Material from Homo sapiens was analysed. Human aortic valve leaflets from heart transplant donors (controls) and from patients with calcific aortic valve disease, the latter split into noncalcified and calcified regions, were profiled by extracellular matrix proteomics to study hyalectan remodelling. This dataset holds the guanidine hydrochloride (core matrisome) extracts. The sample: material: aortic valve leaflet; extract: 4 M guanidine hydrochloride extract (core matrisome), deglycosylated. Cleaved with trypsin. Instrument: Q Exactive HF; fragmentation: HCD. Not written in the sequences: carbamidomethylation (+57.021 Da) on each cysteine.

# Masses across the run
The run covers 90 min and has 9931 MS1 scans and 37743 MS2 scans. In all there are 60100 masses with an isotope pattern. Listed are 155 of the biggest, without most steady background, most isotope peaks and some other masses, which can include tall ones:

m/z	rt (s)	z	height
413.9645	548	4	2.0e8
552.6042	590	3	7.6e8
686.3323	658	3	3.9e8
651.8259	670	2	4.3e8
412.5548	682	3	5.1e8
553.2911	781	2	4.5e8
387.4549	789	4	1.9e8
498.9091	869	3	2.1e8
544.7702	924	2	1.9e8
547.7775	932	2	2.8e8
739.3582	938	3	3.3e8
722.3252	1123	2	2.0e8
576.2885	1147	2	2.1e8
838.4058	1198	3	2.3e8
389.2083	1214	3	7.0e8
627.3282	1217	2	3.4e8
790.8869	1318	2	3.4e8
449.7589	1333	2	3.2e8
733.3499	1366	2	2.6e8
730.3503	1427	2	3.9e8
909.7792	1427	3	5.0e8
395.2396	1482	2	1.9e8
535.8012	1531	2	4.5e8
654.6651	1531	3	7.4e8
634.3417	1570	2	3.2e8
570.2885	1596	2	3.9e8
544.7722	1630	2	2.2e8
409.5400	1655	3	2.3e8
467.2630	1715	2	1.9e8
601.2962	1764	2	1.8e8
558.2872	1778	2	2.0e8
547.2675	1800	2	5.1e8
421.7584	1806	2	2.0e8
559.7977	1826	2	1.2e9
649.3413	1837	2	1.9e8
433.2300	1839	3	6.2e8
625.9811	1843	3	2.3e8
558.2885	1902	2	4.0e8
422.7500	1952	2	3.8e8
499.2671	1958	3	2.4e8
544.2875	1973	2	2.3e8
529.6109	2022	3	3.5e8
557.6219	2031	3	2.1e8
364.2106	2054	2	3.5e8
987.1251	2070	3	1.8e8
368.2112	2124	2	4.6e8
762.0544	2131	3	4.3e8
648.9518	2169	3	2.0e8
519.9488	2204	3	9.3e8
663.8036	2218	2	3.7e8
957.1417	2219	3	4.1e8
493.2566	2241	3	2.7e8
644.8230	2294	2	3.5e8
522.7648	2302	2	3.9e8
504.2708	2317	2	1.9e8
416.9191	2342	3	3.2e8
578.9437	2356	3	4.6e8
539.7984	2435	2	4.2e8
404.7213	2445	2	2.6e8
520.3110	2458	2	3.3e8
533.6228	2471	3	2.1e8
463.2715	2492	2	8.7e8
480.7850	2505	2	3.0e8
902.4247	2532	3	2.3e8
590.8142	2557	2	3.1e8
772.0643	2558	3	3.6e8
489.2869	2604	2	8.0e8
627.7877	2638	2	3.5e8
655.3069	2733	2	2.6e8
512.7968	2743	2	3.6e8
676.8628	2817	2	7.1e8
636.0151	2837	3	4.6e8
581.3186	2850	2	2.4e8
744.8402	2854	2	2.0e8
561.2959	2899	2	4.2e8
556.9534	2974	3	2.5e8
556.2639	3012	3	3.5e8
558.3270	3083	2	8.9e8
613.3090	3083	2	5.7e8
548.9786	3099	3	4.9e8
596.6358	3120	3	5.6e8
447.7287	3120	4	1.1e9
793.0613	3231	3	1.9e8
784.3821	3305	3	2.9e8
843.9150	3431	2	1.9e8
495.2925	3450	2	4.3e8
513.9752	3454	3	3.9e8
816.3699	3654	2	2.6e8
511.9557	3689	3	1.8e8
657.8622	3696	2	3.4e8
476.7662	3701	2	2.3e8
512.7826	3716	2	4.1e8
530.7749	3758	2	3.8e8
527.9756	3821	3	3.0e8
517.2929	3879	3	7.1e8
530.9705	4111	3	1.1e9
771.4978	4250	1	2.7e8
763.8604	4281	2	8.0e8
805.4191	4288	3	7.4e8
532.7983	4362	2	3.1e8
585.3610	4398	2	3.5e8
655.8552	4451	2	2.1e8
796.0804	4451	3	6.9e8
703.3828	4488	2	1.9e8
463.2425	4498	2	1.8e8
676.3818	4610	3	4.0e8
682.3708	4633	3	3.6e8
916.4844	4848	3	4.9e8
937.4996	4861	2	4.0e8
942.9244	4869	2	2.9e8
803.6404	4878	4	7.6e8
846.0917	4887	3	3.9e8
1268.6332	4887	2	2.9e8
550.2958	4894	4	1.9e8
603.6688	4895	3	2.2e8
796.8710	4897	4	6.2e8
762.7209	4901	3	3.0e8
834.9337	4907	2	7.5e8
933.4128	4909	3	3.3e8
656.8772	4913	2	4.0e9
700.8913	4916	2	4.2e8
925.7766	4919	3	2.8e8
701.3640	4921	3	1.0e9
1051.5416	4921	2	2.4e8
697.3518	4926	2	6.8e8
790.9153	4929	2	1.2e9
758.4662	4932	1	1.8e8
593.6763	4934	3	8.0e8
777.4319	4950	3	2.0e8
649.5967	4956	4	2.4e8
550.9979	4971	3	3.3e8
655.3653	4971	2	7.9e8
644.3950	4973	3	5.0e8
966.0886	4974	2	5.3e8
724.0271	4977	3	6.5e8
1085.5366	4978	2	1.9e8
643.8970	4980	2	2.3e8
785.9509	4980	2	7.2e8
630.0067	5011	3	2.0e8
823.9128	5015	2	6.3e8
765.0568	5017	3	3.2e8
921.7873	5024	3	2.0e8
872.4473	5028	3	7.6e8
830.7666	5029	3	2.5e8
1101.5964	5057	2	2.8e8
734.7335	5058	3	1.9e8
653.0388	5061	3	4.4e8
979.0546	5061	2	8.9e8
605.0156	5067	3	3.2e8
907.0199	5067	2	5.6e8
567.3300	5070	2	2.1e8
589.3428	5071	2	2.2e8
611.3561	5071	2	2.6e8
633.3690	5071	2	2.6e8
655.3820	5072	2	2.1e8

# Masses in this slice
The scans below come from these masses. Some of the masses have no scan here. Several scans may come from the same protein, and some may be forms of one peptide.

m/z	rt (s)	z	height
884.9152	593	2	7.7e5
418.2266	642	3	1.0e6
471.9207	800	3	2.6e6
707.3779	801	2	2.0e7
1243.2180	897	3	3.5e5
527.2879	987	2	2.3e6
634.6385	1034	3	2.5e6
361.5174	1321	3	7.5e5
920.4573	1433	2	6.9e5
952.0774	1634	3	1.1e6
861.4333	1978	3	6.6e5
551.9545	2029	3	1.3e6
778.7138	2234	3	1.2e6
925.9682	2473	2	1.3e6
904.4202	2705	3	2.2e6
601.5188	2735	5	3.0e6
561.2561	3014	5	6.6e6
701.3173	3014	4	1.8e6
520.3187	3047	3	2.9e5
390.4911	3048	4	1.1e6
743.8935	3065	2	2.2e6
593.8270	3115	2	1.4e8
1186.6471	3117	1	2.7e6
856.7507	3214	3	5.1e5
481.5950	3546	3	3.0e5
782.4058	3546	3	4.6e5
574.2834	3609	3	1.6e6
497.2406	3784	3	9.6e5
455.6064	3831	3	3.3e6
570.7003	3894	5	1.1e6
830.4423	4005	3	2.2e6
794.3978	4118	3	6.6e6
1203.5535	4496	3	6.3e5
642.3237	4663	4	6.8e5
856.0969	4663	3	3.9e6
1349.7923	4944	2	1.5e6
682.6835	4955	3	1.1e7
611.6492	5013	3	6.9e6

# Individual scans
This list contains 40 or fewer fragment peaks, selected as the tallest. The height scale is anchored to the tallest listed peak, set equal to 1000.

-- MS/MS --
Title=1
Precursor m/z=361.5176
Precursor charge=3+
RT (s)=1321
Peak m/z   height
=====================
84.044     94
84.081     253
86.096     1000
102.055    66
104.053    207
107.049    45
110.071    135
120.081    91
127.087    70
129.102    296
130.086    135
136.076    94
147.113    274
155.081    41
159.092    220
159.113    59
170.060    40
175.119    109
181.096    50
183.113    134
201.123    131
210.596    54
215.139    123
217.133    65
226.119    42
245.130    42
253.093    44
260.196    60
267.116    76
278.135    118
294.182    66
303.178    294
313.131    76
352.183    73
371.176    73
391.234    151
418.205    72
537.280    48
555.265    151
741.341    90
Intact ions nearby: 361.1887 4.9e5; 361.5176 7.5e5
Peak assignments:
m/z 175.119: y1
m/z 303.178: y2
m/z 418.205: y3
m/z 555.265: y4
m/z 278.135: y4²⁺
m/z 741.341: y5
m/z 371.176: y5²⁺
m/z 215.139: a2
m/z 253.093: int(HD)
m/z 84.044: immonium E-H2O
m/z 86.096: immonium L/I
m/z 102.055: immonium E
m/z 110.071: immonium H
m/z 159.092: immonium W
Peptide call: LEVWHDQR
Probability: 99%

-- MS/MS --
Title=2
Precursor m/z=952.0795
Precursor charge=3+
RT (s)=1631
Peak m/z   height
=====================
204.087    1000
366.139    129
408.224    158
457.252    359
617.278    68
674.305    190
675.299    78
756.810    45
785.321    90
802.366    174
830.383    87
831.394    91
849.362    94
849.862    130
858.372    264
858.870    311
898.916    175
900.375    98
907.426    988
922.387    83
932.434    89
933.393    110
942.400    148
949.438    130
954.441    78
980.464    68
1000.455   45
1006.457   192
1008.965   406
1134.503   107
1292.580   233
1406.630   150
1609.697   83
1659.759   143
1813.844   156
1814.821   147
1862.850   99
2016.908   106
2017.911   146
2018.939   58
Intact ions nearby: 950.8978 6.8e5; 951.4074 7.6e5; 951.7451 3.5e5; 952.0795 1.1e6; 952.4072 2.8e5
Peak assignments:
m/z 457.252: y4
m/z 617.278: y5
m/z 674.305: y6
m/z 802.366: y7
m/z 949.438: y8
m/z 1006.457: y9
m/z 1134.503: y10
m/z 1292.580: y12
m/z 1406.630: y13
m/z 1659.759: y16
m/z 830.383: y16²⁺
m/z 408.224: b5
m/z 785.321: y7-NH3
m/z 204.087: HexNAc oxonium
m/z 366.139: HexHexNAc oxonium
m/z 907.426: Y0²⁺
m/z 1008.965: Y1²⁺
m/z 1813.844: Y0
m/z 2016.908: Y1
m/z 2017.911: Y1+i
Peptide call: GPPGVNGTQGFQGCPGQR with an N-glycan of about 1038 Da, composition not settled, taking the precursor as the M+2 isotope peak
Probability: 90%

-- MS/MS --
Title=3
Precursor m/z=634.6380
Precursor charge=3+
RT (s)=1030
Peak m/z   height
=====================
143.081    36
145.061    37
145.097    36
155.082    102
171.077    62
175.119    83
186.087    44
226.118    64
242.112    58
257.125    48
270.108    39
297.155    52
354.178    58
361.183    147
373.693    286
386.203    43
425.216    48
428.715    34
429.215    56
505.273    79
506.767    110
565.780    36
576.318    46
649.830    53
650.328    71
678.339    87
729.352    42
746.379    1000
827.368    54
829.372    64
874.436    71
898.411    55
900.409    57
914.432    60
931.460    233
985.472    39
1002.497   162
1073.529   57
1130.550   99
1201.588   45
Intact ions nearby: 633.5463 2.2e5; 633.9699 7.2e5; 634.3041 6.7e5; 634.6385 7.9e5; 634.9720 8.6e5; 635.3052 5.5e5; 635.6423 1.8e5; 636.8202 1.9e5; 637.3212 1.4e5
Peak assignments:
m/z 175.119: y1
m/z 874.436: y8
m/z 1002.497: y10
m/z 1073.529: y11
m/z 829.372: b6
m/z 900.409: b7
m/z 428.715: y8-H2O²⁺
m/z 985.472: y10-NH3
Peptide call: RRQ[Deamidated]EEEAGALEAGEEAR
Probability: 25%
Could also be: RR[Deamidated]QEEEAGALEAGEEAR - 5%; R[Deamidated]RQEEEAGALEAGEEAR - 5%
The fragments leave the site open.

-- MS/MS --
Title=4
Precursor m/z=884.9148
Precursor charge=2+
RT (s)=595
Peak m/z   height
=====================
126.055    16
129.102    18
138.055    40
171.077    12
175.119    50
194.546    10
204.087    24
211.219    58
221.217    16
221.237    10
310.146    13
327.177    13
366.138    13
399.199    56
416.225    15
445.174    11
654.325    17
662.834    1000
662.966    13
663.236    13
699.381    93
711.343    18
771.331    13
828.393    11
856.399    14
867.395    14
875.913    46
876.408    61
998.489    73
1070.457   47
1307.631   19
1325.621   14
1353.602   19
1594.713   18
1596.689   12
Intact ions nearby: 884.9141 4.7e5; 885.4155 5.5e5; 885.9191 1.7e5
Peak assignments:
m/z 175.119: y1
m/z 416.225: y4
m/z 699.381: y7
m/z 998.489: y10
m/z 662.834: y13²⁺
m/z 856.399: y17²⁺
m/z 445.174: b5
m/z 771.331: b8
m/z 1070.457: b11
m/z 1353.602: b14
m/z 1594.713: b17
m/z 399.199: y4-NH3
m/z 1307.631: y13-NH3
m/z 654.325: y13-NH3²⁺
m/z 711.343: y14-H2O²⁺
m/z 875.913: precursor-H2O²⁺
m/z 876.408: precursor-NH3²⁺
m/z 171.077: int(P[Oxidation]G)
m/z 327.177: int(P[Oxidation]GR)
Peptide call: GSQGDP[Oxidation]GRP[Oxidation]GEP[Oxidation]GLP[Oxidation]GAR
Probability: 40%

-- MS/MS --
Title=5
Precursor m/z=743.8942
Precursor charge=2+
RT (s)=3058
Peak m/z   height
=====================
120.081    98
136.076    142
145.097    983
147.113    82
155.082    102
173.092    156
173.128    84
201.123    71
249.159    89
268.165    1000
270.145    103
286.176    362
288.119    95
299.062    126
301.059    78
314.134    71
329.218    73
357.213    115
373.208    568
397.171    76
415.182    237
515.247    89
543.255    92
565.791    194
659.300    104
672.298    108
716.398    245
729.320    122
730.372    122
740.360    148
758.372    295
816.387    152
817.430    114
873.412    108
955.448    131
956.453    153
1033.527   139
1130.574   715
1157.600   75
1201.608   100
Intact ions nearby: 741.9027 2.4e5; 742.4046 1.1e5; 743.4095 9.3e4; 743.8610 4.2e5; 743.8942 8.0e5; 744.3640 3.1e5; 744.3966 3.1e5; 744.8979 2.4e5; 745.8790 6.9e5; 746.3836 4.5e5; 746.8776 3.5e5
Peak assignments:
m/z 147.113: y1
m/z 373.208: y3
m/z 716.398: y6
m/z 1033.527: y9
m/z 1130.574: y10
m/z 565.791: y10²⁺
m/z 1201.608: y11
m/z 173.092: b2
m/z 286.176: b3
m/z 357.213: b4
m/z 155.082: b2-H2O
m/z 268.165: b3-H2O
m/z 145.097: a2
m/z 329.218: a4
m/z 314.134: int(PSE)
m/z 415.182: int(PSET)
m/z 659.300: int(PSETPF)
m/z 120.081: immonium F
Peptide call: ATLAPSETPFVPQ[Deamidated]K
Probability: 98%

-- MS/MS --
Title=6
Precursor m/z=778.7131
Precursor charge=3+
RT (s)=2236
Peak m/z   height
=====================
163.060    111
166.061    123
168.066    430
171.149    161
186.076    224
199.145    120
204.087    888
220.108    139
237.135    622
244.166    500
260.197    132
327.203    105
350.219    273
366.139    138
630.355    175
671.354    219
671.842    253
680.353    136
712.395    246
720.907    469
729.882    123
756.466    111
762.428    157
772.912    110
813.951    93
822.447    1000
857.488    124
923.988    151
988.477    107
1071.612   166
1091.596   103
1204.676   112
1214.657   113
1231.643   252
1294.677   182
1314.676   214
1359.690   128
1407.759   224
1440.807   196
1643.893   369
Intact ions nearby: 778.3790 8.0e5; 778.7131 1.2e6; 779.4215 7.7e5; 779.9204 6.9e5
Peak assignments:
m/z 260.197: y2
m/z 1091.596: y10
m/z 1204.676: y11
m/z 237.135: b2
m/z 350.219: b3
m/z 168.066: HexNAc-2H2O oxonium
m/z 186.076: HexNAc-H2O oxonium
m/z 204.087: HexNAc oxonium
m/z 366.139: HexHexNAc oxonium
m/z 720.907: Y0²⁺
m/z 822.447: Y1²⁺
m/z 923.988: Y2²⁺
m/z 1440.807: Y0
m/z 1643.893: Y1
Peptide call: VHIN[Glycan:HexNAc2Hex3]TTSDSILLK at M+1
Probability: 90%

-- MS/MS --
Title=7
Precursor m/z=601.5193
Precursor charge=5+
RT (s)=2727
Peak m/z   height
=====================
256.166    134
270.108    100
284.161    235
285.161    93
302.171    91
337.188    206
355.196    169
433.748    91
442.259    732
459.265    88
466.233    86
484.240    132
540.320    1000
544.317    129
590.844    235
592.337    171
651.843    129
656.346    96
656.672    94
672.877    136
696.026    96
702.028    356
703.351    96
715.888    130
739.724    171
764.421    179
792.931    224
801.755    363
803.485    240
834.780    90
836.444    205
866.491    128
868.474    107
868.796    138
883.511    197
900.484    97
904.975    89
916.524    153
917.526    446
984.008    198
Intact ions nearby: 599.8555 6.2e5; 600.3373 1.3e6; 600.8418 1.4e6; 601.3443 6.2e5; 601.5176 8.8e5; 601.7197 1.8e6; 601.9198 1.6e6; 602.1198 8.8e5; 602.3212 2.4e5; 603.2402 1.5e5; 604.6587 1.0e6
Peak assignments:
m/z 883.511: y8
m/z 442.259: y8²⁺
m/z 540.320: y10²⁺
m/z 590.844: y11²⁺
m/z 715.888: y13²⁺
m/z 764.421: y14²⁺
m/z 792.931: y15²⁺
m/z 836.444: y16²⁺
m/z 904.975: y17²⁺
m/z 984.008: y19²⁺
m/z 656.346: y19³⁺
m/z 702.028: y20³⁺
m/z 739.724: y21³⁺
m/z 801.755: y23³⁺
m/z 834.780: y24³⁺
m/z 866.491: y8-NH3
m/z 433.748: y8-NH3²⁺
m/z 270.108: b3-H2O
m/z 484.240: b5-H2O
m/z 284.161: int(SIT-H2O)
m/z 302.171: int(SIT)
Peptide call: EASITVSVLHGTHSGPSYTPVPGSTRPIR
Probability: 99%

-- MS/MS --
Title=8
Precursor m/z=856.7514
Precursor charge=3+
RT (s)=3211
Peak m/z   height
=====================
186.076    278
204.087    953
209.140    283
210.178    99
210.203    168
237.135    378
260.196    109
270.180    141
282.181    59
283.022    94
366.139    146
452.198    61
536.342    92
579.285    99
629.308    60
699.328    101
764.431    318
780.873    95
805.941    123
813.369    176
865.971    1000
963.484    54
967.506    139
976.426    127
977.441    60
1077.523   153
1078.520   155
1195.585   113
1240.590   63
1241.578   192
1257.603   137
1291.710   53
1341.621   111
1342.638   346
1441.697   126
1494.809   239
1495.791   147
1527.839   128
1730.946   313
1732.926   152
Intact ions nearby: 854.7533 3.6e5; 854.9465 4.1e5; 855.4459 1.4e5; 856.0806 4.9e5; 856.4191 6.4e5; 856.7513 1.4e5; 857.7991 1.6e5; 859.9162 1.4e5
Peak assignments:
m/z 260.196: y2
m/z 536.342: y4
m/z 1291.710: y11
m/z 237.135: b2
m/z 209.140: a2
m/z 186.076: HexNAc-H2O oxonium
m/z 204.087: HexNAc oxonium
m/z 366.139: HexHexNAc oxonium
m/z 764.431: Y0²⁺
m/z 865.971: Y1²⁺
m/z 967.506: Y2²⁺
m/z 1527.839: Y0
m/z 1730.946: Y1
Peptide call: HVNEINATIYLLK carrying about 1038 Da of N-glycan of unsettled composition, taking the precursor as the M+2 isotope peak
Probability: 90%

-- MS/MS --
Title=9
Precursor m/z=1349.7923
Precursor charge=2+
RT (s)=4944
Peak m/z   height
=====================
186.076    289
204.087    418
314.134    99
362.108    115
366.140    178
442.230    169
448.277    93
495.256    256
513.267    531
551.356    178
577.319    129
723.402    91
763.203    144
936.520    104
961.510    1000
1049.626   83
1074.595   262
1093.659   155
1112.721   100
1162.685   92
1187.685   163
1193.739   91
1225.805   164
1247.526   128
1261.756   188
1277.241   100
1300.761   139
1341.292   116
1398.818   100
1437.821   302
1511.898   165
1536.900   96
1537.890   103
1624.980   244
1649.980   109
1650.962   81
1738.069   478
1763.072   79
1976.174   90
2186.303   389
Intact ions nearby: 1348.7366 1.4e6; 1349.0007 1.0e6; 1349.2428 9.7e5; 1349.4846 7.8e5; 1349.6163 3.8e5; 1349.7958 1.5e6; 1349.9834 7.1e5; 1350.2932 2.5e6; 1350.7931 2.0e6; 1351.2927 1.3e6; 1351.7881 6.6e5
Peak assignments:
m/z 448.277: y4
m/z 577.319: y5
m/z 314.134: b3
m/z 442.230: b4
m/z 513.267: b5
m/z 723.402: b7
m/z 936.520: b10
m/z 1162.685: b12
m/z 1261.756: b13
m/z 1398.818: b14
m/z 1511.898: b15
m/z 1624.980: b16
m/z 1738.069: b17
m/z 495.256: b5-H2O
Peptide call: SPEKAPLGGVILVHLIIPGLNETTVK at M+3
Probability: 60%
Could also be: SPEKAPLGGVILVHLIIPGLN[Deamidated]ETTVK at M+2 - 40%
Either deamidation, or the instrument picked a heavier isotope.

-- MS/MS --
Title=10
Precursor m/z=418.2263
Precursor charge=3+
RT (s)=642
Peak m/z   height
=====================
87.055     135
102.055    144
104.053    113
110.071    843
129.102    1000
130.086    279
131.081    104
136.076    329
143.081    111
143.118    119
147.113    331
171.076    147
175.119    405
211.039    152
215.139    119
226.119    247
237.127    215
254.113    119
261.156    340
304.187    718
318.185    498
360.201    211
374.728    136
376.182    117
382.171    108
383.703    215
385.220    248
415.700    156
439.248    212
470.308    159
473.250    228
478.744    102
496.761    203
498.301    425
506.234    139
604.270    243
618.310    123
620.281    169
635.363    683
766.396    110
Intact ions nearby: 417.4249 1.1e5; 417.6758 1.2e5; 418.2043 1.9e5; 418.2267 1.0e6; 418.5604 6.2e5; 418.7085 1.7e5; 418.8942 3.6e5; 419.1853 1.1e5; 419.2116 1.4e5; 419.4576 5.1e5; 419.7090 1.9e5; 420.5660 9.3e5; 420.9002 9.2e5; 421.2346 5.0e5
Peak assignments:
m/z 147.113: y1
m/z 261.156: y2
m/z 131.081: y2²⁺
m/z 376.182: y3
m/z 618.310: y5
m/z 385.220: b3
m/z 498.301: b4
m/z 635.363: b5
m/z 318.185: b5²⁺
m/z 374.728: b6²⁺
m/z 439.248: b7²⁺
m/z 496.761: b8²⁺
m/z 129.102: y1-H2O
m/z 130.086: y1-NH3
m/z 470.308: a4
m/z 87.055: immonium N
m/z 102.055: immonium E
m/z 110.071: immonium H
Peptide call: VREIHLEN[Deamidated]NK
Probability: 98%

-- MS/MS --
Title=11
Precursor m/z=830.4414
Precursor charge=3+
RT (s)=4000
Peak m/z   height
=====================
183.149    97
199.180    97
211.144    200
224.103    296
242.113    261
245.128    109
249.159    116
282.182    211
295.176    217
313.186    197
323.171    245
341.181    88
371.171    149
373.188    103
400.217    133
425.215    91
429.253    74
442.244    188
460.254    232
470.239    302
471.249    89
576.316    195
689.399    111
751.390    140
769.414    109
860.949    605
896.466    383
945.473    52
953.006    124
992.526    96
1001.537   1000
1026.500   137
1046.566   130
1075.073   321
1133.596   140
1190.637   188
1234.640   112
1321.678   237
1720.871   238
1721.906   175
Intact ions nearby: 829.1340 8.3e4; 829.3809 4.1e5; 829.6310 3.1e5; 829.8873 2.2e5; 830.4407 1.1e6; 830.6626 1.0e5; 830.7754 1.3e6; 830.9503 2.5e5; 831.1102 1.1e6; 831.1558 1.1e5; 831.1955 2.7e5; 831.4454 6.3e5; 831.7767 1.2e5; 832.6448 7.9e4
Peak assignments:
m/z 576.316: y5
m/z 689.399: y6
m/z 1046.566: y11
m/z 1133.596: y12
m/z 1234.640: y13
m/z 1321.678: y14
m/z 1720.871: y18
m/z 860.949: y18²⁺
m/z 896.466: y19²⁺
m/z 953.006: y20²⁺
m/z 1001.537: y21²⁺
m/z 1075.073: y22²⁺
m/z 242.113: b3
m/z 341.181: b4
m/z 992.526: y21-H2O²⁺
m/z 224.103: b3-H2O
m/z 323.171: b4-H2O
m/z 470.239: b5-H2O
m/z 313.186: a4
m/z 183.149: int(PL-CO)
m/z 211.144: int(PL)
m/z 245.128: int(FP)
m/z 282.182: int(PLA)
m/z 373.188: int(CLV)
m/z 400.217: int(PSSK)
Peptide call: GPSVFPLAPSSKSTSGGTAALGCLVK
Probability: 90%

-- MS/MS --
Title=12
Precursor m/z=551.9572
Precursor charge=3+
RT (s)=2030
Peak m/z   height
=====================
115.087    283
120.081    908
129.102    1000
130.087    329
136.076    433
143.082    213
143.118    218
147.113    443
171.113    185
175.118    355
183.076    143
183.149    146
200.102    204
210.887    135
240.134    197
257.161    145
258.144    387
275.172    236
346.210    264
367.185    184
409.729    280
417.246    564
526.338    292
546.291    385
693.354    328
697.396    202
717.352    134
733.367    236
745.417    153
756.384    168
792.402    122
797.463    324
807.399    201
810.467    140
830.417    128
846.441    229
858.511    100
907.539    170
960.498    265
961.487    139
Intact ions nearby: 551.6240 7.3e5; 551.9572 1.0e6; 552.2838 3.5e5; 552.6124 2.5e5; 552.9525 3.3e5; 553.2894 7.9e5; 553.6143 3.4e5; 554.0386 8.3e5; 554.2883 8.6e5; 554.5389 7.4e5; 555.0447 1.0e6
Peak assignments: none made
Peptide call: none found

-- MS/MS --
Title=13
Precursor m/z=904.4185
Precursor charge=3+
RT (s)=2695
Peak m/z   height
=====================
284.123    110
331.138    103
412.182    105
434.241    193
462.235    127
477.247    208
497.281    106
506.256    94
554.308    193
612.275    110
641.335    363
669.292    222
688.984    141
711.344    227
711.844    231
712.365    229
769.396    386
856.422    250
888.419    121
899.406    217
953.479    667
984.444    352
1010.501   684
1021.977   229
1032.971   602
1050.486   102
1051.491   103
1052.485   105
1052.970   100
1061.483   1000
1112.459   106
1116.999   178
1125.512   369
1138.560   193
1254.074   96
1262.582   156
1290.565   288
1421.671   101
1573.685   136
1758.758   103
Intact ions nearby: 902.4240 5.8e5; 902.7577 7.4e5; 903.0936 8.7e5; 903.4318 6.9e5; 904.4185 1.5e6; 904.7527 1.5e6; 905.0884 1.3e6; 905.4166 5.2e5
Peak assignments:
m/z 641.335: y7
m/z 953.479: y11
m/z 477.247: y11²⁺
m/z 1010.501: y12
m/z 1138.560: y13
m/z 1254.074: y28²⁺
m/z 1573.685: b17
m/z 1758.758: b19
Peptide call: GFTGLQGLPGPPGPSGDQGASGPAGPSGPR and a calcium ion in place of two protons (+37.947 Da), position not fixed by the fragments
Probability: 40%

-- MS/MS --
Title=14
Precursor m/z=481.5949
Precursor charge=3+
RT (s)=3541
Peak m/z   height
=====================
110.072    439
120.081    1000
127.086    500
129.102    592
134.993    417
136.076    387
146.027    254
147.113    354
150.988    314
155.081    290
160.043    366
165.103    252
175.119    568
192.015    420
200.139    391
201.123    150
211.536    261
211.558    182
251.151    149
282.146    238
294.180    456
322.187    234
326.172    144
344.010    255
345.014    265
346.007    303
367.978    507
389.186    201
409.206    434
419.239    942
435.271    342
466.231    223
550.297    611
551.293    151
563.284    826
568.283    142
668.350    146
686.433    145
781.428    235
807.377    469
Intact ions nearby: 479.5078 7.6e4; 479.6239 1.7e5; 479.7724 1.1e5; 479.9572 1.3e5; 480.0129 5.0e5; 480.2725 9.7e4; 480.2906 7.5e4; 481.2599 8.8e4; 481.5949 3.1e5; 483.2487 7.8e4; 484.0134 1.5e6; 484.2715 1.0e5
Peak assignments:
m/z 147.113: y1
m/z 294.180: y2
m/z 409.206: y3
m/z 466.231: y4
m/z 563.284: y5
m/z 282.146: y5²⁺
m/z 668.350: b6
m/z 781.428: b7
m/z 129.102: y1-H2O
m/z 326.172: int(PDL)
m/z 120.081: immonium F
Peptide call: MKPVPDLVPGN[Deamidated]FK
Probability: 98%

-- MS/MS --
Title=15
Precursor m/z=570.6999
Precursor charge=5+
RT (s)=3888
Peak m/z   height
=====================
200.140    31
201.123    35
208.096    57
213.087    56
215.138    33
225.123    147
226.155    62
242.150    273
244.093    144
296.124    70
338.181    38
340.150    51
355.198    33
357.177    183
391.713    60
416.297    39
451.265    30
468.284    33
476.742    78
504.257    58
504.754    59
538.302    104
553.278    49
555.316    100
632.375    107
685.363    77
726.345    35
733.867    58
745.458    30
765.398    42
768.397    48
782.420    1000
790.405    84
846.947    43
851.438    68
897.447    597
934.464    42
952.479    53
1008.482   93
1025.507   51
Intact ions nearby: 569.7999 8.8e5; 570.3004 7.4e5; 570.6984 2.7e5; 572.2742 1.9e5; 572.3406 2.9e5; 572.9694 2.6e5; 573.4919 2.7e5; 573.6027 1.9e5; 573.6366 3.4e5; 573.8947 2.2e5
Peak assignments: none made
Peptide call: none found

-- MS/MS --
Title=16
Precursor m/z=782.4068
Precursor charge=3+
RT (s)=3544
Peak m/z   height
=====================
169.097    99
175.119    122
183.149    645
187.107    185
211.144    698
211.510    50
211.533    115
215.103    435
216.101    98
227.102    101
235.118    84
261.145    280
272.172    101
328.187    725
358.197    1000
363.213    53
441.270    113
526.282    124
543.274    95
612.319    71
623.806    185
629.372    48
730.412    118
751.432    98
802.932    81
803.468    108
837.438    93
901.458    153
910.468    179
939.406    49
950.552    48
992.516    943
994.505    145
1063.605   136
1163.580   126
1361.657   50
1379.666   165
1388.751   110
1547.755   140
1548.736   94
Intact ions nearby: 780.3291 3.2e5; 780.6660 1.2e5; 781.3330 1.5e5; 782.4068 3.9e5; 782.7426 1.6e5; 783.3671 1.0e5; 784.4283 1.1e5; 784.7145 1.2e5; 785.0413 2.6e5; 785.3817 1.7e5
Peak assignments:
m/z 261.145: y2
m/z 358.197: y3
m/z 526.282: y5
m/z 215.103: b2
m/z 328.187: b3
m/z 441.270: b4
m/z 803.468: b7
m/z 1063.605: b9
m/z 1388.751: b12
m/z 910.468: b16²⁺
m/z 994.505: b18²⁺
m/z 837.438: b15-NH3²⁺
m/z 901.458: b16-H2O²⁺
m/z 187.107: a2
m/z 169.097: int(PA)
m/z 183.149: int(LP-CO)
m/z 211.144: int(LP)
m/z 227.102: int(PE)
m/z 235.118: int(PH)
m/z 363.213: int(PHK)
Peptide call: DVLLPHKPYPEVSQSEPAPLE
Probability: 90%

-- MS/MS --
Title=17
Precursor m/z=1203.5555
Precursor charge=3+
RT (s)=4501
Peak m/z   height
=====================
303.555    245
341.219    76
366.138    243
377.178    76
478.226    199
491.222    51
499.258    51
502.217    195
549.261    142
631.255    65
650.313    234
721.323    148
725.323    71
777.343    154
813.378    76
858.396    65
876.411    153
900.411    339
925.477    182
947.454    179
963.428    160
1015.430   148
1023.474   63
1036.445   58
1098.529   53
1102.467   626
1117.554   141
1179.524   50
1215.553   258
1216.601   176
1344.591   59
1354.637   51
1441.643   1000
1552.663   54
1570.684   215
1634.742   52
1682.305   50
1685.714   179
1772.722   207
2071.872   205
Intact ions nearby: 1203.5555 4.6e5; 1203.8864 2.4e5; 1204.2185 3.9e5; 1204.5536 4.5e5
Peak assignments:
m/z 377.178: y3
m/z 478.226: y4
m/z 549.261: y5
m/z 650.313: y6
m/z 813.378: y7
m/z 900.411: y8
m/z 1015.430: y9
m/z 1102.467: y10
m/z 1215.553: y11
m/z 1344.591: y12
m/z 1441.643: y13
m/z 721.323: y13²⁺
m/z 1570.684: y14
m/z 1685.714: y15
m/z 1772.722: y16
m/z 2071.872: y19
m/z 1036.445: y19²⁺
m/z 1634.742: y30²⁺
m/z 341.219: b3
m/z 1117.554: b10
m/z 1216.601: b11
m/z 1552.663: y14-H2O
m/z 777.343: y14-NH3²⁺
m/z 502.217: int(PTTSD)
m/z 631.255: int(PTTSDE)
Peptide call: VLQPQTATYDVFSSPTTSDEPEISDSYTATSDR
Probability: 99%

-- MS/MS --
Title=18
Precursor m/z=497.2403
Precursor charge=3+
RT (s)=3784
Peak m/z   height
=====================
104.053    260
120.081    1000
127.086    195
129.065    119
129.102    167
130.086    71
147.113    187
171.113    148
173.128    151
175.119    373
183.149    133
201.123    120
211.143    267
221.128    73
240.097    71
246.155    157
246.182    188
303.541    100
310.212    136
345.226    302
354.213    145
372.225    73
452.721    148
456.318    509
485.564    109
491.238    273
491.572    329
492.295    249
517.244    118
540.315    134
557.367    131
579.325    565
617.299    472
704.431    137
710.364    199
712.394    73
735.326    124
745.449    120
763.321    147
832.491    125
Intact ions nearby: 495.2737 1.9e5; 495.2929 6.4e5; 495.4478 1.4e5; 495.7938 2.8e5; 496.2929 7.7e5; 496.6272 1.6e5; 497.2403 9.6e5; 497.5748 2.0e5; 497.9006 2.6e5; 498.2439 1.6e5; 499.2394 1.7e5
Peak assignments:
m/z 175.119: y1
m/z 246.155: y2
m/z 345.226: y3
m/z 492.295: y4
m/z 579.325: y5
m/z 710.364: y6
m/z 517.244: y9²⁺
m/z 617.299: y11²⁺
m/z 240.097: b2-NH3
m/z 763.321: b7-NH3
m/z 491.238: precursor-H2O³⁺
m/z 491.572: precursor-NH3³⁺
m/z 171.113: int(VA)
m/z 173.128: int(SL-CO)
m/z 201.123: int(SL)
m/z 104.053: immonium M
m/z 120.081: immonium F
Peptide call: QQSLETAMSFVAR + a sodium ion in place of a proton (+21.982 Da) (site open)
Probability: 90%

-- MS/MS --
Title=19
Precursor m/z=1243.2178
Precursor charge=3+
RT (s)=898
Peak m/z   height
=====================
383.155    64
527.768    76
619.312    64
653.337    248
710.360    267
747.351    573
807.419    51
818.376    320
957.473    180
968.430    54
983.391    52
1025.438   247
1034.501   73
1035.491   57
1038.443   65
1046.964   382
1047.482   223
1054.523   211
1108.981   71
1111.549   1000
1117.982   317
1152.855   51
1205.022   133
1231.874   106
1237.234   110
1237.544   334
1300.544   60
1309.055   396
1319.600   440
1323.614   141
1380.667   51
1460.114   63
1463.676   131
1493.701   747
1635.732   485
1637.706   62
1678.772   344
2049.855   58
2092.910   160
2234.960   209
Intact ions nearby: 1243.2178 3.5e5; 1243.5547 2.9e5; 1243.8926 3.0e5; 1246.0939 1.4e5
Peak assignments: none made
Peptide call: not identified

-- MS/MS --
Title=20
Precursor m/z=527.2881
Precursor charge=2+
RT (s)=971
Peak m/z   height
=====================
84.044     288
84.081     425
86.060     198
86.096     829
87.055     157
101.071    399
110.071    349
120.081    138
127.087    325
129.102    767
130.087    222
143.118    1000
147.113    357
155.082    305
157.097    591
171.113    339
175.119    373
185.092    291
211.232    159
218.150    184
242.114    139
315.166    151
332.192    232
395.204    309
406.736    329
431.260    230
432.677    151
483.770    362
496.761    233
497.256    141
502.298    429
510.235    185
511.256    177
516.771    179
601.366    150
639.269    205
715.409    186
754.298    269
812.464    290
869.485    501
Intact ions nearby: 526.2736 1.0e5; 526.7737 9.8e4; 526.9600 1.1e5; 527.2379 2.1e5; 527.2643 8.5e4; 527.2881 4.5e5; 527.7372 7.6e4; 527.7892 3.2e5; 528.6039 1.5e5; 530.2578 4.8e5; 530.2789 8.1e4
Peak assignments:
m/z 147.113: y1
m/z 218.150: y2
m/z 332.192: y3
m/z 431.260: y4
m/z 502.298: y5
m/z 601.366: y6
m/z 715.409: y7
m/z 812.464: y8
m/z 406.736: y8²⁺
m/z 869.485: y9
m/z 483.770: y10²⁺
m/z 185.092: b2
m/z 242.114: b3
m/z 129.102: y1-H2O
m/z 130.087: y1-NH3
m/z 315.166: y3-NH3
m/z 157.097: a2
m/z 84.081: immonium K-NH3
m/z 87.055: immonium N
Peptide call: SPGPNVAVNAK
Probability: 99%

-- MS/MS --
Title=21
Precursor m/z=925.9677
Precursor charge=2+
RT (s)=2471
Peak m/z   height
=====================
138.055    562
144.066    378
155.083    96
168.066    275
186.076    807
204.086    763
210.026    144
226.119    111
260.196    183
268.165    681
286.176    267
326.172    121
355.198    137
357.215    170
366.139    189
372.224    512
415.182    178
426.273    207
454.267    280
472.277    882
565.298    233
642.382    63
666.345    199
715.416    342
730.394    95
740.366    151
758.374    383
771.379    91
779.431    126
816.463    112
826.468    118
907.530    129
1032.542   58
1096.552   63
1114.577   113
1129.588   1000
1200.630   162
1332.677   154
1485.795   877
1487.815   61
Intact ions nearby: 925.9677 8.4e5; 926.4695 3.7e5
Peak assignments:
m/z 372.224: y3
m/z 715.416: y6
m/z 816.463: y7
m/z 1032.542: y9
m/z 1129.588: y10
m/z 565.298: y10²⁺
m/z 1200.630: y11
m/z 286.176: b3
m/z 357.215: b4
m/z 454.267: b5
m/z 771.379: b8
m/z 1114.577: b11
m/z 355.198: y3-NH3
m/z 155.083: b2-H2O
m/z 268.165: b3-H2O
m/z 426.273: a5
m/z 138.055: HexNAc fragment oxonium
m/z 144.066: HexNAc fragment oxonium
m/z 168.066: HexNAc-2H2O oxonium
m/z 186.076: HexNAc-H2O oxonium
m/z 204.086: HexNAc oxonium
m/z 366.139: HexHexNAc oxonium
m/z 1485.795: Y0
m/z 226.119: int(PQ)
m/z 415.182: int(PSET)
Peptide call: ATLAPSETPFVPQK + O-linked sugar of composition HexNAc1Hex1 (+365.132 Da) (site open)
Probability: 90%

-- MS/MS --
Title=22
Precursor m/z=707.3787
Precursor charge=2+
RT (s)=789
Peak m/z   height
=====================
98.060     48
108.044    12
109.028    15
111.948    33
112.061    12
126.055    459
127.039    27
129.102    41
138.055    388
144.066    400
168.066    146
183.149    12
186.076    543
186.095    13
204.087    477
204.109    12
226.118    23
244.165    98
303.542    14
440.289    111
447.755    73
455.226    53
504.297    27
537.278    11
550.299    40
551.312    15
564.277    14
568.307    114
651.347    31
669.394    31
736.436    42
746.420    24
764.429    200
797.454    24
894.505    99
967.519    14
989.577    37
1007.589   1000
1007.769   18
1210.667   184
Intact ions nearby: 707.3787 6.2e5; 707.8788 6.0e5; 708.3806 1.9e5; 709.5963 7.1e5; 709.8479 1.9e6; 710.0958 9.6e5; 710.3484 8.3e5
Peak assignments:
m/z 244.165: y2
m/z 440.289: y4
m/z 669.394: y6
m/z 797.454: y7
m/z 894.505: y8
m/z 447.755: y8²⁺
m/z 568.307: b5
m/z 764.429: b7
m/z 129.102: y1-H2O
m/z 551.312: y5-NH3
m/z 550.299: b5-H2O
m/z 746.420: b7-H2O
m/z 183.149: a2
m/z 736.436: a7
m/z 138.055: HexNAc fragment oxonium
m/z 144.066: HexNAc fragment oxonium
m/z 168.066: HexNAc-2H2O oxonium
m/z 186.076: HexNAc-H2O oxonium
m/z 204.087: HexNAc oxonium
m/z 504.297: Y0²⁺
m/z 1007.589: Y0
m/z 1210.667: Y1
m/z 226.118: int(PQ)
m/z 455.226: int(PQTQ)
m/z 651.347: int(PQTQPV)
Peptide call: IPQT[Glycan:O-HexNAc2]QPVPK
Probability: 90%

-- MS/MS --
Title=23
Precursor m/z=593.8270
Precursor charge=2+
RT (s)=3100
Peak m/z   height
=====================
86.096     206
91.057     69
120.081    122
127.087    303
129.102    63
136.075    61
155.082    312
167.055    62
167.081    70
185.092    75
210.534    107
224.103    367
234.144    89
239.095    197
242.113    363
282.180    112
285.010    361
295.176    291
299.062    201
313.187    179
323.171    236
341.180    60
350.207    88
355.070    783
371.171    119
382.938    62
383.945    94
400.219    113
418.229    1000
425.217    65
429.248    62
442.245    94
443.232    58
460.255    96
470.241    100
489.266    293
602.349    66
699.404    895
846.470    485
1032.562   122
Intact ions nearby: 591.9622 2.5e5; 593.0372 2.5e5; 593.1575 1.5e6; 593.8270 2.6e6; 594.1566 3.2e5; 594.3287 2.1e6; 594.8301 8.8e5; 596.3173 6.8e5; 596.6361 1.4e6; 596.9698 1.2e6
Relative to scan 11, the neutral mass is about 1302.66 Da lighter. Shared peaks include scan 11's b3 and b4. Moved by the same mass, divided by the ion's charge: that scan's y21²⁺ to 350.207 (y7²⁺ here).
Peak assignments:
m/z 234.144: y2
m/z 418.229: y4
m/z 489.266: y5
m/z 602.349: y6
m/z 699.404: y7
m/z 350.207: y7²⁺
m/z 846.470: y8
m/z 1032.562: y10
m/z 155.082: b2
m/z 242.113: b3
m/z 341.180: b4
m/z 129.102: y1-H2O
m/z 400.219: y4-H2O
m/z 224.103: b3-H2O
m/z 323.171: b4-H2O
m/z 470.241: b5-H2O
m/z 127.087: a2
m/z 313.187: a4
m/z 167.081: int(PS-H2O)
m/z 185.092: int(PS)
m/z 282.180: int(PLA)
m/z 429.248: int(FPLA)
m/z 86.096: immonium L/I
m/z 120.081: immonium F
Peptide call: GPSVFPLAPSSK
Probability: 99%

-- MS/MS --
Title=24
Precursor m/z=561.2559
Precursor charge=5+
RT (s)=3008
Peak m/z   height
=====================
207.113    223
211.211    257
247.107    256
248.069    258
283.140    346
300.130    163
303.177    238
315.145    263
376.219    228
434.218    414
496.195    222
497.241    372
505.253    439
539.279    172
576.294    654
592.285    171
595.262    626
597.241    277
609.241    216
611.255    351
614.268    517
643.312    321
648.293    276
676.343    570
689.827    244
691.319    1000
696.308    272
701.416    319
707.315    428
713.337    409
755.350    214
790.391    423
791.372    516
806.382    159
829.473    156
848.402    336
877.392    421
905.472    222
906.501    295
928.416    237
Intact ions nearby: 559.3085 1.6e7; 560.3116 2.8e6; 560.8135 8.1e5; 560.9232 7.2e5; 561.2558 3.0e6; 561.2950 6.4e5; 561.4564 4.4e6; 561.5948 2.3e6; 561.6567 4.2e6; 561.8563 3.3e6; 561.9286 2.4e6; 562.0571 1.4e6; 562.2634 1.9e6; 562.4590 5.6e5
Peak assignments:
m/z 376.219: y3
m/z 539.279: y4
m/z 676.343: y5
m/z 791.372: y6
m/z 928.416: y7
m/z 689.827: y11²⁺
m/z 755.350: y12²⁺
m/z 848.402: y14²⁺
m/z 648.293: y16³⁺
m/z 315.145: b2
m/z 614.268: b5
m/z 713.337: b6
m/z 597.241: b5-NH3
m/z 696.308: b6-NH3
m/z 300.130: int(QGN)
Peptide call: WQQGNVFSCSVMHEALHN[Deamidated]HYTQK
Probability: 95%

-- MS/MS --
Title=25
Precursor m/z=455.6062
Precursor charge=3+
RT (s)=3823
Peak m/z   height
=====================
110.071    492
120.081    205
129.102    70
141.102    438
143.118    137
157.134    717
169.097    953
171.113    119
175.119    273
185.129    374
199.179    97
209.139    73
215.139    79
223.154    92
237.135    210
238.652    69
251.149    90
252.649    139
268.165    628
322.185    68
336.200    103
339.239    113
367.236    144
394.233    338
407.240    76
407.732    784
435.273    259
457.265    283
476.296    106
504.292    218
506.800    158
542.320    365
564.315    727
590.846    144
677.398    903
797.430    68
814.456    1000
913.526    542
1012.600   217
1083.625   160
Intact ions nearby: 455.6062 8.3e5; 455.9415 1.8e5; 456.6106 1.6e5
Peak assignments:
m/z 175.119: y1
m/z 322.185: y2
m/z 435.273: y3
m/z 564.315: y4
m/z 677.398: y5
m/z 814.456: y6
m/z 407.732: y6²⁺
m/z 913.526: y7
m/z 457.265: y7²⁺
m/z 1012.600: y8
m/z 506.800: y8²⁺
m/z 1083.625: y9
m/z 542.320: y9²⁺
m/z 590.846: y10²⁺
m/z 394.233: y10³⁺
m/z 185.129: b2
m/z 797.430: y6-NH3
m/z 157.134: a2
m/z 141.102: int(AP-CO)
m/z 143.118: int(AV-CO)
m/z 169.097: int(AP)
m/z 171.113: int(AV)
m/z 209.139: int(VH-CO)
m/z 223.154: int(HI-CO)
m/z 237.135: int(VH)
m/z 251.149: int(HI)
m/z 268.165: int(PAV)
m/z 336.200: int(VVH)
m/z 367.236: int(PAVV)
m/z 407.240: int(AVVH)
m/z 504.292: int(PAVVH)
m/z 110.071: immonium H
m/z 120.081: immonium F
Peptide call: IAPAVVHIELFR
Probability: 99%

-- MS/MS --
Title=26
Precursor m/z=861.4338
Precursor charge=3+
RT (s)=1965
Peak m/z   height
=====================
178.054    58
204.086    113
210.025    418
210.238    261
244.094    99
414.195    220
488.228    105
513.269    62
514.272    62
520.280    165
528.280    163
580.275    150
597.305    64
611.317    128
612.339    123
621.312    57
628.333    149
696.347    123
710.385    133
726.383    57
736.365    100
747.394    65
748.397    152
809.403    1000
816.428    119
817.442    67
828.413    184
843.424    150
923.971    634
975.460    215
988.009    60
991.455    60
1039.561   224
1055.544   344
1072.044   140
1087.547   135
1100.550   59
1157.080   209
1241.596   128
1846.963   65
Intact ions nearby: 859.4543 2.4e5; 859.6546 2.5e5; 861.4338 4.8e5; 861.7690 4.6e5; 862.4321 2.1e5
Peak assignments:
m/z 628.333: y6
m/z 1055.544: y10
m/z 528.280: y10²⁺
m/z 1241.596: y12
m/z 621.312: y12²⁺
m/z 726.383: y14²⁺
m/z 1846.963: y19
m/z 923.971: y19²⁺
m/z 988.009: y21²⁺
m/z 1072.044: y23²⁺
m/z 1100.550: y24²⁺
m/z 1157.080: y25²⁺
m/z 809.403: y26³⁺
m/z 828.413: y27³⁺
m/z 736.365: b9
m/z 611.317: y6-NH3
Peptide call: VGP[Oxidation]P[Oxidation]GPAGAP[Oxidation]GPAGPLGEP[Oxidation]GKEGP[Oxidation]P[Oxidation]GLR
Probability: 35%

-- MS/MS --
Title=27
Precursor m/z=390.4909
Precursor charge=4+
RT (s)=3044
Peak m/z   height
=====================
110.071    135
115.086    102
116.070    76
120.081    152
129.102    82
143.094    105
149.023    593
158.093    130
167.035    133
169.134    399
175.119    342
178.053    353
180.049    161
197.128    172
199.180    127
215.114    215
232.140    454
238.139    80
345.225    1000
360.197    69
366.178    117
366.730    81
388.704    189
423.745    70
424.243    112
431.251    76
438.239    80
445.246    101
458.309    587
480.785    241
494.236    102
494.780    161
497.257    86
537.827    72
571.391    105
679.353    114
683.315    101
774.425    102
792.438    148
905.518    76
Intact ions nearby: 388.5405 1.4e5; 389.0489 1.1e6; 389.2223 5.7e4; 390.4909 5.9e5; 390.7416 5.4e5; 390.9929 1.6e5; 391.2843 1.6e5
Peak assignments:
m/z 175.119: y1
m/z 232.140: y2
m/z 345.225: y3
m/z 458.309: y4
m/z 571.391: y5
m/z 366.178: b3
m/z 494.236: b4
m/z 679.353: b6
m/z 792.438: b7
m/z 445.246: b8²⁺
m/z 494.780: b9²⁺
m/z 158.093: y1-NH3
m/z 215.114: y2-NH3
m/z 774.425: b7-H2O
m/z 169.134: int(PV-CO)
m/z 197.128: int(PV)
m/z 110.071: immonium H
Peptide call: IDHQGKLPVLLLGR
Probability: 99%

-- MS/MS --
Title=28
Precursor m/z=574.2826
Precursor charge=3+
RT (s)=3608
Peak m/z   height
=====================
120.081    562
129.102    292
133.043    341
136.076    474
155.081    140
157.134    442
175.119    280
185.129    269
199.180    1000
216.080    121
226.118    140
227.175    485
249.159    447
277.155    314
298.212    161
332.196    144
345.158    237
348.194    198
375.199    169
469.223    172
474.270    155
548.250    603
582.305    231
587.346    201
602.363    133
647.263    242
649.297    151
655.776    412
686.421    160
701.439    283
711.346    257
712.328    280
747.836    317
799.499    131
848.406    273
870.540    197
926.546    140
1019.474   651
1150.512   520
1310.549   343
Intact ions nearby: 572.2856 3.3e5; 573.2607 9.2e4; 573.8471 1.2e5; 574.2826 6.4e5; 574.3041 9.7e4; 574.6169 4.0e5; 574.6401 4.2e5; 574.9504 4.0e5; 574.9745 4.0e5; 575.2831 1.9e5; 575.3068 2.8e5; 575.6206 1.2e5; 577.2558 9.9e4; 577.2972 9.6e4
Peak assignments:
m/z 175.119: y1
m/z 469.223: y3
m/z 582.305: y4
m/z 711.346: y5
m/z 848.406: y6
m/z 1019.474: y8
m/z 1150.512: y9
m/z 1310.549: y10
m/z 655.776: y10²⁺
m/z 747.836: y12²⁺
m/z 227.175: b2
m/z 298.212: b3
m/z 647.263: y10-NH3²⁺
m/z 199.180: a2
m/z 157.134: int(LA-CO)
m/z 185.129: int(LA)
m/z 249.159: int(LY-CO)
m/z 277.155: int(LY)
m/z 345.158: int(ALC)
m/z 133.043: immonium C(cam)
m/z 136.076: immonium Y
Peptide call: ILALCMGNHELYMR
Probability: 99%
Another precursor seems to contribute: KGVLFGVPGAFTPGCSK, 3+, precursor 574.64. Ions: y5 548.250, b6 602.363, y6 649.297, b7 701.439, b10 926.546

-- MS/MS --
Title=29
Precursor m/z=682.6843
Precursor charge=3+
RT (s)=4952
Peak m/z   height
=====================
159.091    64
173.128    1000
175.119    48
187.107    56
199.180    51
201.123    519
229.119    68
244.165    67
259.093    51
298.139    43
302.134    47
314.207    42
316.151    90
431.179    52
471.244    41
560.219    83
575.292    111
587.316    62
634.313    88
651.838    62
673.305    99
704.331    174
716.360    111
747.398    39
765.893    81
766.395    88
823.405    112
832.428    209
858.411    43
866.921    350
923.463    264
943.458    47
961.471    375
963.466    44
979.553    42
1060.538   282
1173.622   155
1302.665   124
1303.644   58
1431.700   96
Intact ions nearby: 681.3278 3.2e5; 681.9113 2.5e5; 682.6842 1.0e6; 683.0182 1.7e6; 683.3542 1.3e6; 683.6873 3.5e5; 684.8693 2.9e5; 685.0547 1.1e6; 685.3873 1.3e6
Peak assignments:
m/z 175.119: y1
m/z 575.292: y5
m/z 704.331: y6
m/z 832.428: y7
m/z 961.471: y8
m/z 1060.538: y9
m/z 1173.622: y10
m/z 587.316: y10²⁺
m/z 1302.665: y11
m/z 651.838: y11²⁺
m/z 1431.700: y12
m/z 716.360: y12²⁺
m/z 765.893: y13²⁺
m/z 823.405: y14²⁺
m/z 866.921: y15²⁺
m/z 923.463: y16²⁺
m/z 201.123: b2
m/z 314.207: b3
m/z 943.458: y8-H2O
m/z 858.411: y15-NH3²⁺
m/z 173.128: a2
m/z 229.119: int(VE)
m/z 259.093: int(EE)
m/z 298.139: int(LSD-H2O)
m/z 302.134: int(SDV)
m/z 316.151: int(LSD)
m/z 431.179: int(SDVE)
m/z 471.244: int(VEEL)
m/z 766.395: y13²⁺+i
Peptide call: SLLSDVEELVEKENQASR
Probability: 99%

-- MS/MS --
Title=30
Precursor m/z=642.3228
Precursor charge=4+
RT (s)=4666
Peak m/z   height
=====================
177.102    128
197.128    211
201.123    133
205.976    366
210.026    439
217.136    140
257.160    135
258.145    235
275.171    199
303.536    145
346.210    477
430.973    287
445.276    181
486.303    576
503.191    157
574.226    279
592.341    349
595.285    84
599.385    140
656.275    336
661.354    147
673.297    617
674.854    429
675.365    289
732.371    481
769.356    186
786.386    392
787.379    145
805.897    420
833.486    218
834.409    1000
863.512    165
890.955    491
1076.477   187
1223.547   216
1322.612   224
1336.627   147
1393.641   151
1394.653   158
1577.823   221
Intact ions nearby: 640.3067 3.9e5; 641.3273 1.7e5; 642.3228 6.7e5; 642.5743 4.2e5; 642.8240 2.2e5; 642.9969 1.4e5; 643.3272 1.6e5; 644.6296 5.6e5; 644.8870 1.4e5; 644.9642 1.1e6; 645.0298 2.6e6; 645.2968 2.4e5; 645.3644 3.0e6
Peak assignments:
m/z 275.171: y2
m/z 346.210: y3
m/z 445.276: y4
m/z 592.341: y5
m/z 674.854: y12²⁺
m/z 732.371: y13²⁺
m/z 805.897: y14²⁺
m/z 834.409: y15²⁺
m/z 890.955: y16²⁺
m/z 574.226: b5
m/z 673.297: b6
m/z 786.386: b7
m/z 257.160: y2-H2O
m/z 258.145: y2-NH3
m/z 656.275: b6-NH3
m/z 769.356: b7-NH3
m/z 503.191: int(CNLD)
Peptide call: ACNLDVILGFDGSRDQNVFVAQK
Probability: 99%

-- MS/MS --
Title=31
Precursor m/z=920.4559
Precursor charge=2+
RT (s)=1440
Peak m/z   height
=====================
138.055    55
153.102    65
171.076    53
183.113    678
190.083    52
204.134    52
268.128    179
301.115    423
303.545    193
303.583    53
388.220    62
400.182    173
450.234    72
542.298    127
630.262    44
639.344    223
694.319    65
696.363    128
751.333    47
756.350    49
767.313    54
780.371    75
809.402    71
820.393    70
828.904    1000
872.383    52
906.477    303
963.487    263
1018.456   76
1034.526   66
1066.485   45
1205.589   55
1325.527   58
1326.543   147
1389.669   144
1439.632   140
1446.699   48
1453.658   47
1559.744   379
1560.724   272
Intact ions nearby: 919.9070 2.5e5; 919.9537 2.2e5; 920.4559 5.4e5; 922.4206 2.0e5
Peak assignments:
m/z 204.134: y2
m/z 388.220: y4
m/z 542.298: y6
m/z 639.344: y7
m/z 696.363: y8
m/z 809.402: y9
m/z 906.477: y10
m/z 963.487: y11
m/z 780.371: b9
m/z 268.128: int(GPP[Oxidation])
Peptide call: VGPPGSNGNPGPP[Oxidation]GPPGPSGK
Probability: 40%

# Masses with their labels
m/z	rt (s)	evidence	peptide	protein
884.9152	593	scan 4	GSQGDP[Oxidation]GRP[Oxidation]GEP[Oxidation]GLP[Oxidation]GAR (only a guess)	COL5A2, if the peptide is right
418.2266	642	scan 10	VREIHLEN[Deamidated]NK	ASPN
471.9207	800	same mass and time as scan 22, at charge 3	IPQT[Glycan:O-HexNAc2]QPVPK	ABI3BP
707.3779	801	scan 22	IPQT[Glycan:O-HexNAc2]QPVPK	ABI3BP
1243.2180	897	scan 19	not assigned	-
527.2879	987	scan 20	SPGPNVAVNAK	HSPG2
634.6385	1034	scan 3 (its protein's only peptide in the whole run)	RRQ[Deamidated]EEEAGALEAGEEAR (only a guess)	MYH14, if the peptide is right (rests on one peptide)
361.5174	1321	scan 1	LEVWHDQR	SSC5D
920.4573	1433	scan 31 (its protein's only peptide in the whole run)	VGPPGSNGNPGPP[Oxidation]GPPGPSGK (only a guess)	COL2A1, if the peptide is right (rests on one peptide)
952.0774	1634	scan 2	GPPGVNGTQGFQGCPGQR, glycosylated (about 1038 Da of glycan, composition uncertain), taking the precursor as the M+2 isotope peak	COL6A3
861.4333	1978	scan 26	VGP[Oxidation]P[Oxidation]GPAGAP[Oxidation]GPAGPLGEP[Oxidation]GKEGP[Oxidation]P[Oxidation]GLR (only a guess)	COL5A2, if the peptide is right
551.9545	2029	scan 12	not assigned	-
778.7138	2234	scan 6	VHIN[Glycan:HexNAc2Hex3]TTSDSILLK at M+1	ABI3BP
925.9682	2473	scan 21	ATLAPSETPFVPQK with O-linked sugar of composition HexNAc1Hex1 (+365.132 Da); the site is not settled	ABI3BP
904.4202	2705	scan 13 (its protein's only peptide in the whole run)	GFTGLQGLPGPPGPSGDQGASGPAGPSGPR, carrying a calcium ion in place of two protons (+37.947 Da) at an undetermined site (only a guess)	COL2A1, if the peptide is right (rests on one peptide)
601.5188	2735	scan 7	EASITVSVLHGTHSGPSYTPVPGSTRPIR	HSPG2
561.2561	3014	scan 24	WQQGNVFSCSVMHEALHN[Deamidated]HYTQK	Immunoglobulin gamma-1 heavy chain (P0DOX5) (or a close relative)
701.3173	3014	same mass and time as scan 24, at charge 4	WQQGNVFSCSVMHEALHN[Deamidated]HYTQK	Immunoglobulin gamma-1 heavy chain (P0DOX5) (or a close relative)
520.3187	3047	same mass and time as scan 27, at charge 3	IDHQGKLPVLLLGR	HTRA1
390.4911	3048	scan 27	IDHQGKLPVLLLGR	HTRA1
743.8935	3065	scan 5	ATLAPSETPFVPQ[Deamidated]K	ABI3BP
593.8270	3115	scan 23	GPSVFPLAPSSK	Immunoglobulin gamma-1 heavy chain (P0DOX5) (or a close relative)
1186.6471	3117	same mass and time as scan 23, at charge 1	GPSVFPLAPSSK	Immunoglobulin gamma-1 heavy chain (P0DOX5) (or a close relative)
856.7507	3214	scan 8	HVNEINATIYLLK, glycosylated (about 1038 Da of glycan, composition uncertain), taking the precursor as the M+2 isotope peak	LAMA4
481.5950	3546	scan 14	MKPVPDLVPGN[Deamidated]FK	FGA
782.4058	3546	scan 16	DVLLPHKPYPEVSQSEPAPLE	ABI3BP
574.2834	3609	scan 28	ILALCMGNHELYMR	MSN (or a close relative)
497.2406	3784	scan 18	QQSLETAMSFVAR with a sodium ion in place of a proton (+21.982 Da); the site is not settled	COL6A3
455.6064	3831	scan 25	IAPAVVHIELFR	HTRA1
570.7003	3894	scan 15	not assigned	-
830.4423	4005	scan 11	GPSVFPLAPSSKSTSGGTAALGCLVK	Immunoglobulin gamma-1 heavy chain (P0DOX5) (or a close relative)
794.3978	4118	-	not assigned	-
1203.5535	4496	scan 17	VLQPQTATYDVFSSPTTSDEPEISDSYTATSDR	ABI3BP
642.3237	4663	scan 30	ACNLDVILGFDGSRDQNVFVAQK	COL6A3
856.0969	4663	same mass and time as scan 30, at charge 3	ACNLDVILGFDGSRDQNVFVAQK	COL6A3
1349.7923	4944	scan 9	SPEKAPLGGVILVHLIIPGLNETTVK at M+3 (uncertain)	ABI3BP
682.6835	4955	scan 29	SLLSDVEELVEKENQASR	LAMA4
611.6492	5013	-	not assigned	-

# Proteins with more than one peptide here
- Scans 2, 18 and 30: 3 peptides of Collagen alpha-3(VI) chain (COL6A3, P12111). These scans cover residues 1834-1856, 2074-2091 and 2484-2496 of its 3177 residues.
- Scans 5, 6, 9, 16, 17, 21 and 22: 6 peptides of Target of Nesh-SH3 (ABI3BP, Q7Z7G0). These scans cover residues 34-46, 261-286, 374-406, 424-437, 545-553 and 579-599 of its 1068 residues.
- Scans 7 and 20: 2 peptides of Basement membrane-specific heparan sulfate proteoglycan core protein (HSPG2, P98160). These scans cover residues 2127-2155 and 4319-4329 of its 4391 residues.
- Scans 8 and 29: 2 peptides of Laminin subunit alpha-4 (LAMA4, Q16363). These scans cover residues 310-322 and 348-365 of its 1823 residues.
- Scans 11, 23 and 24: 3 peptides of Immunoglobulin gamma-1 heavy chain (P0DOX5). These scans cover residues 124-149 and 419-441 of its 449 residues. Each could also come from a close relative.
- Scans 25 and 27: 2 peptides of Serine protease HTRA1 (HTRA1, Q92743). These scans cover residues 179-190 and 256-269 of its 480 residues.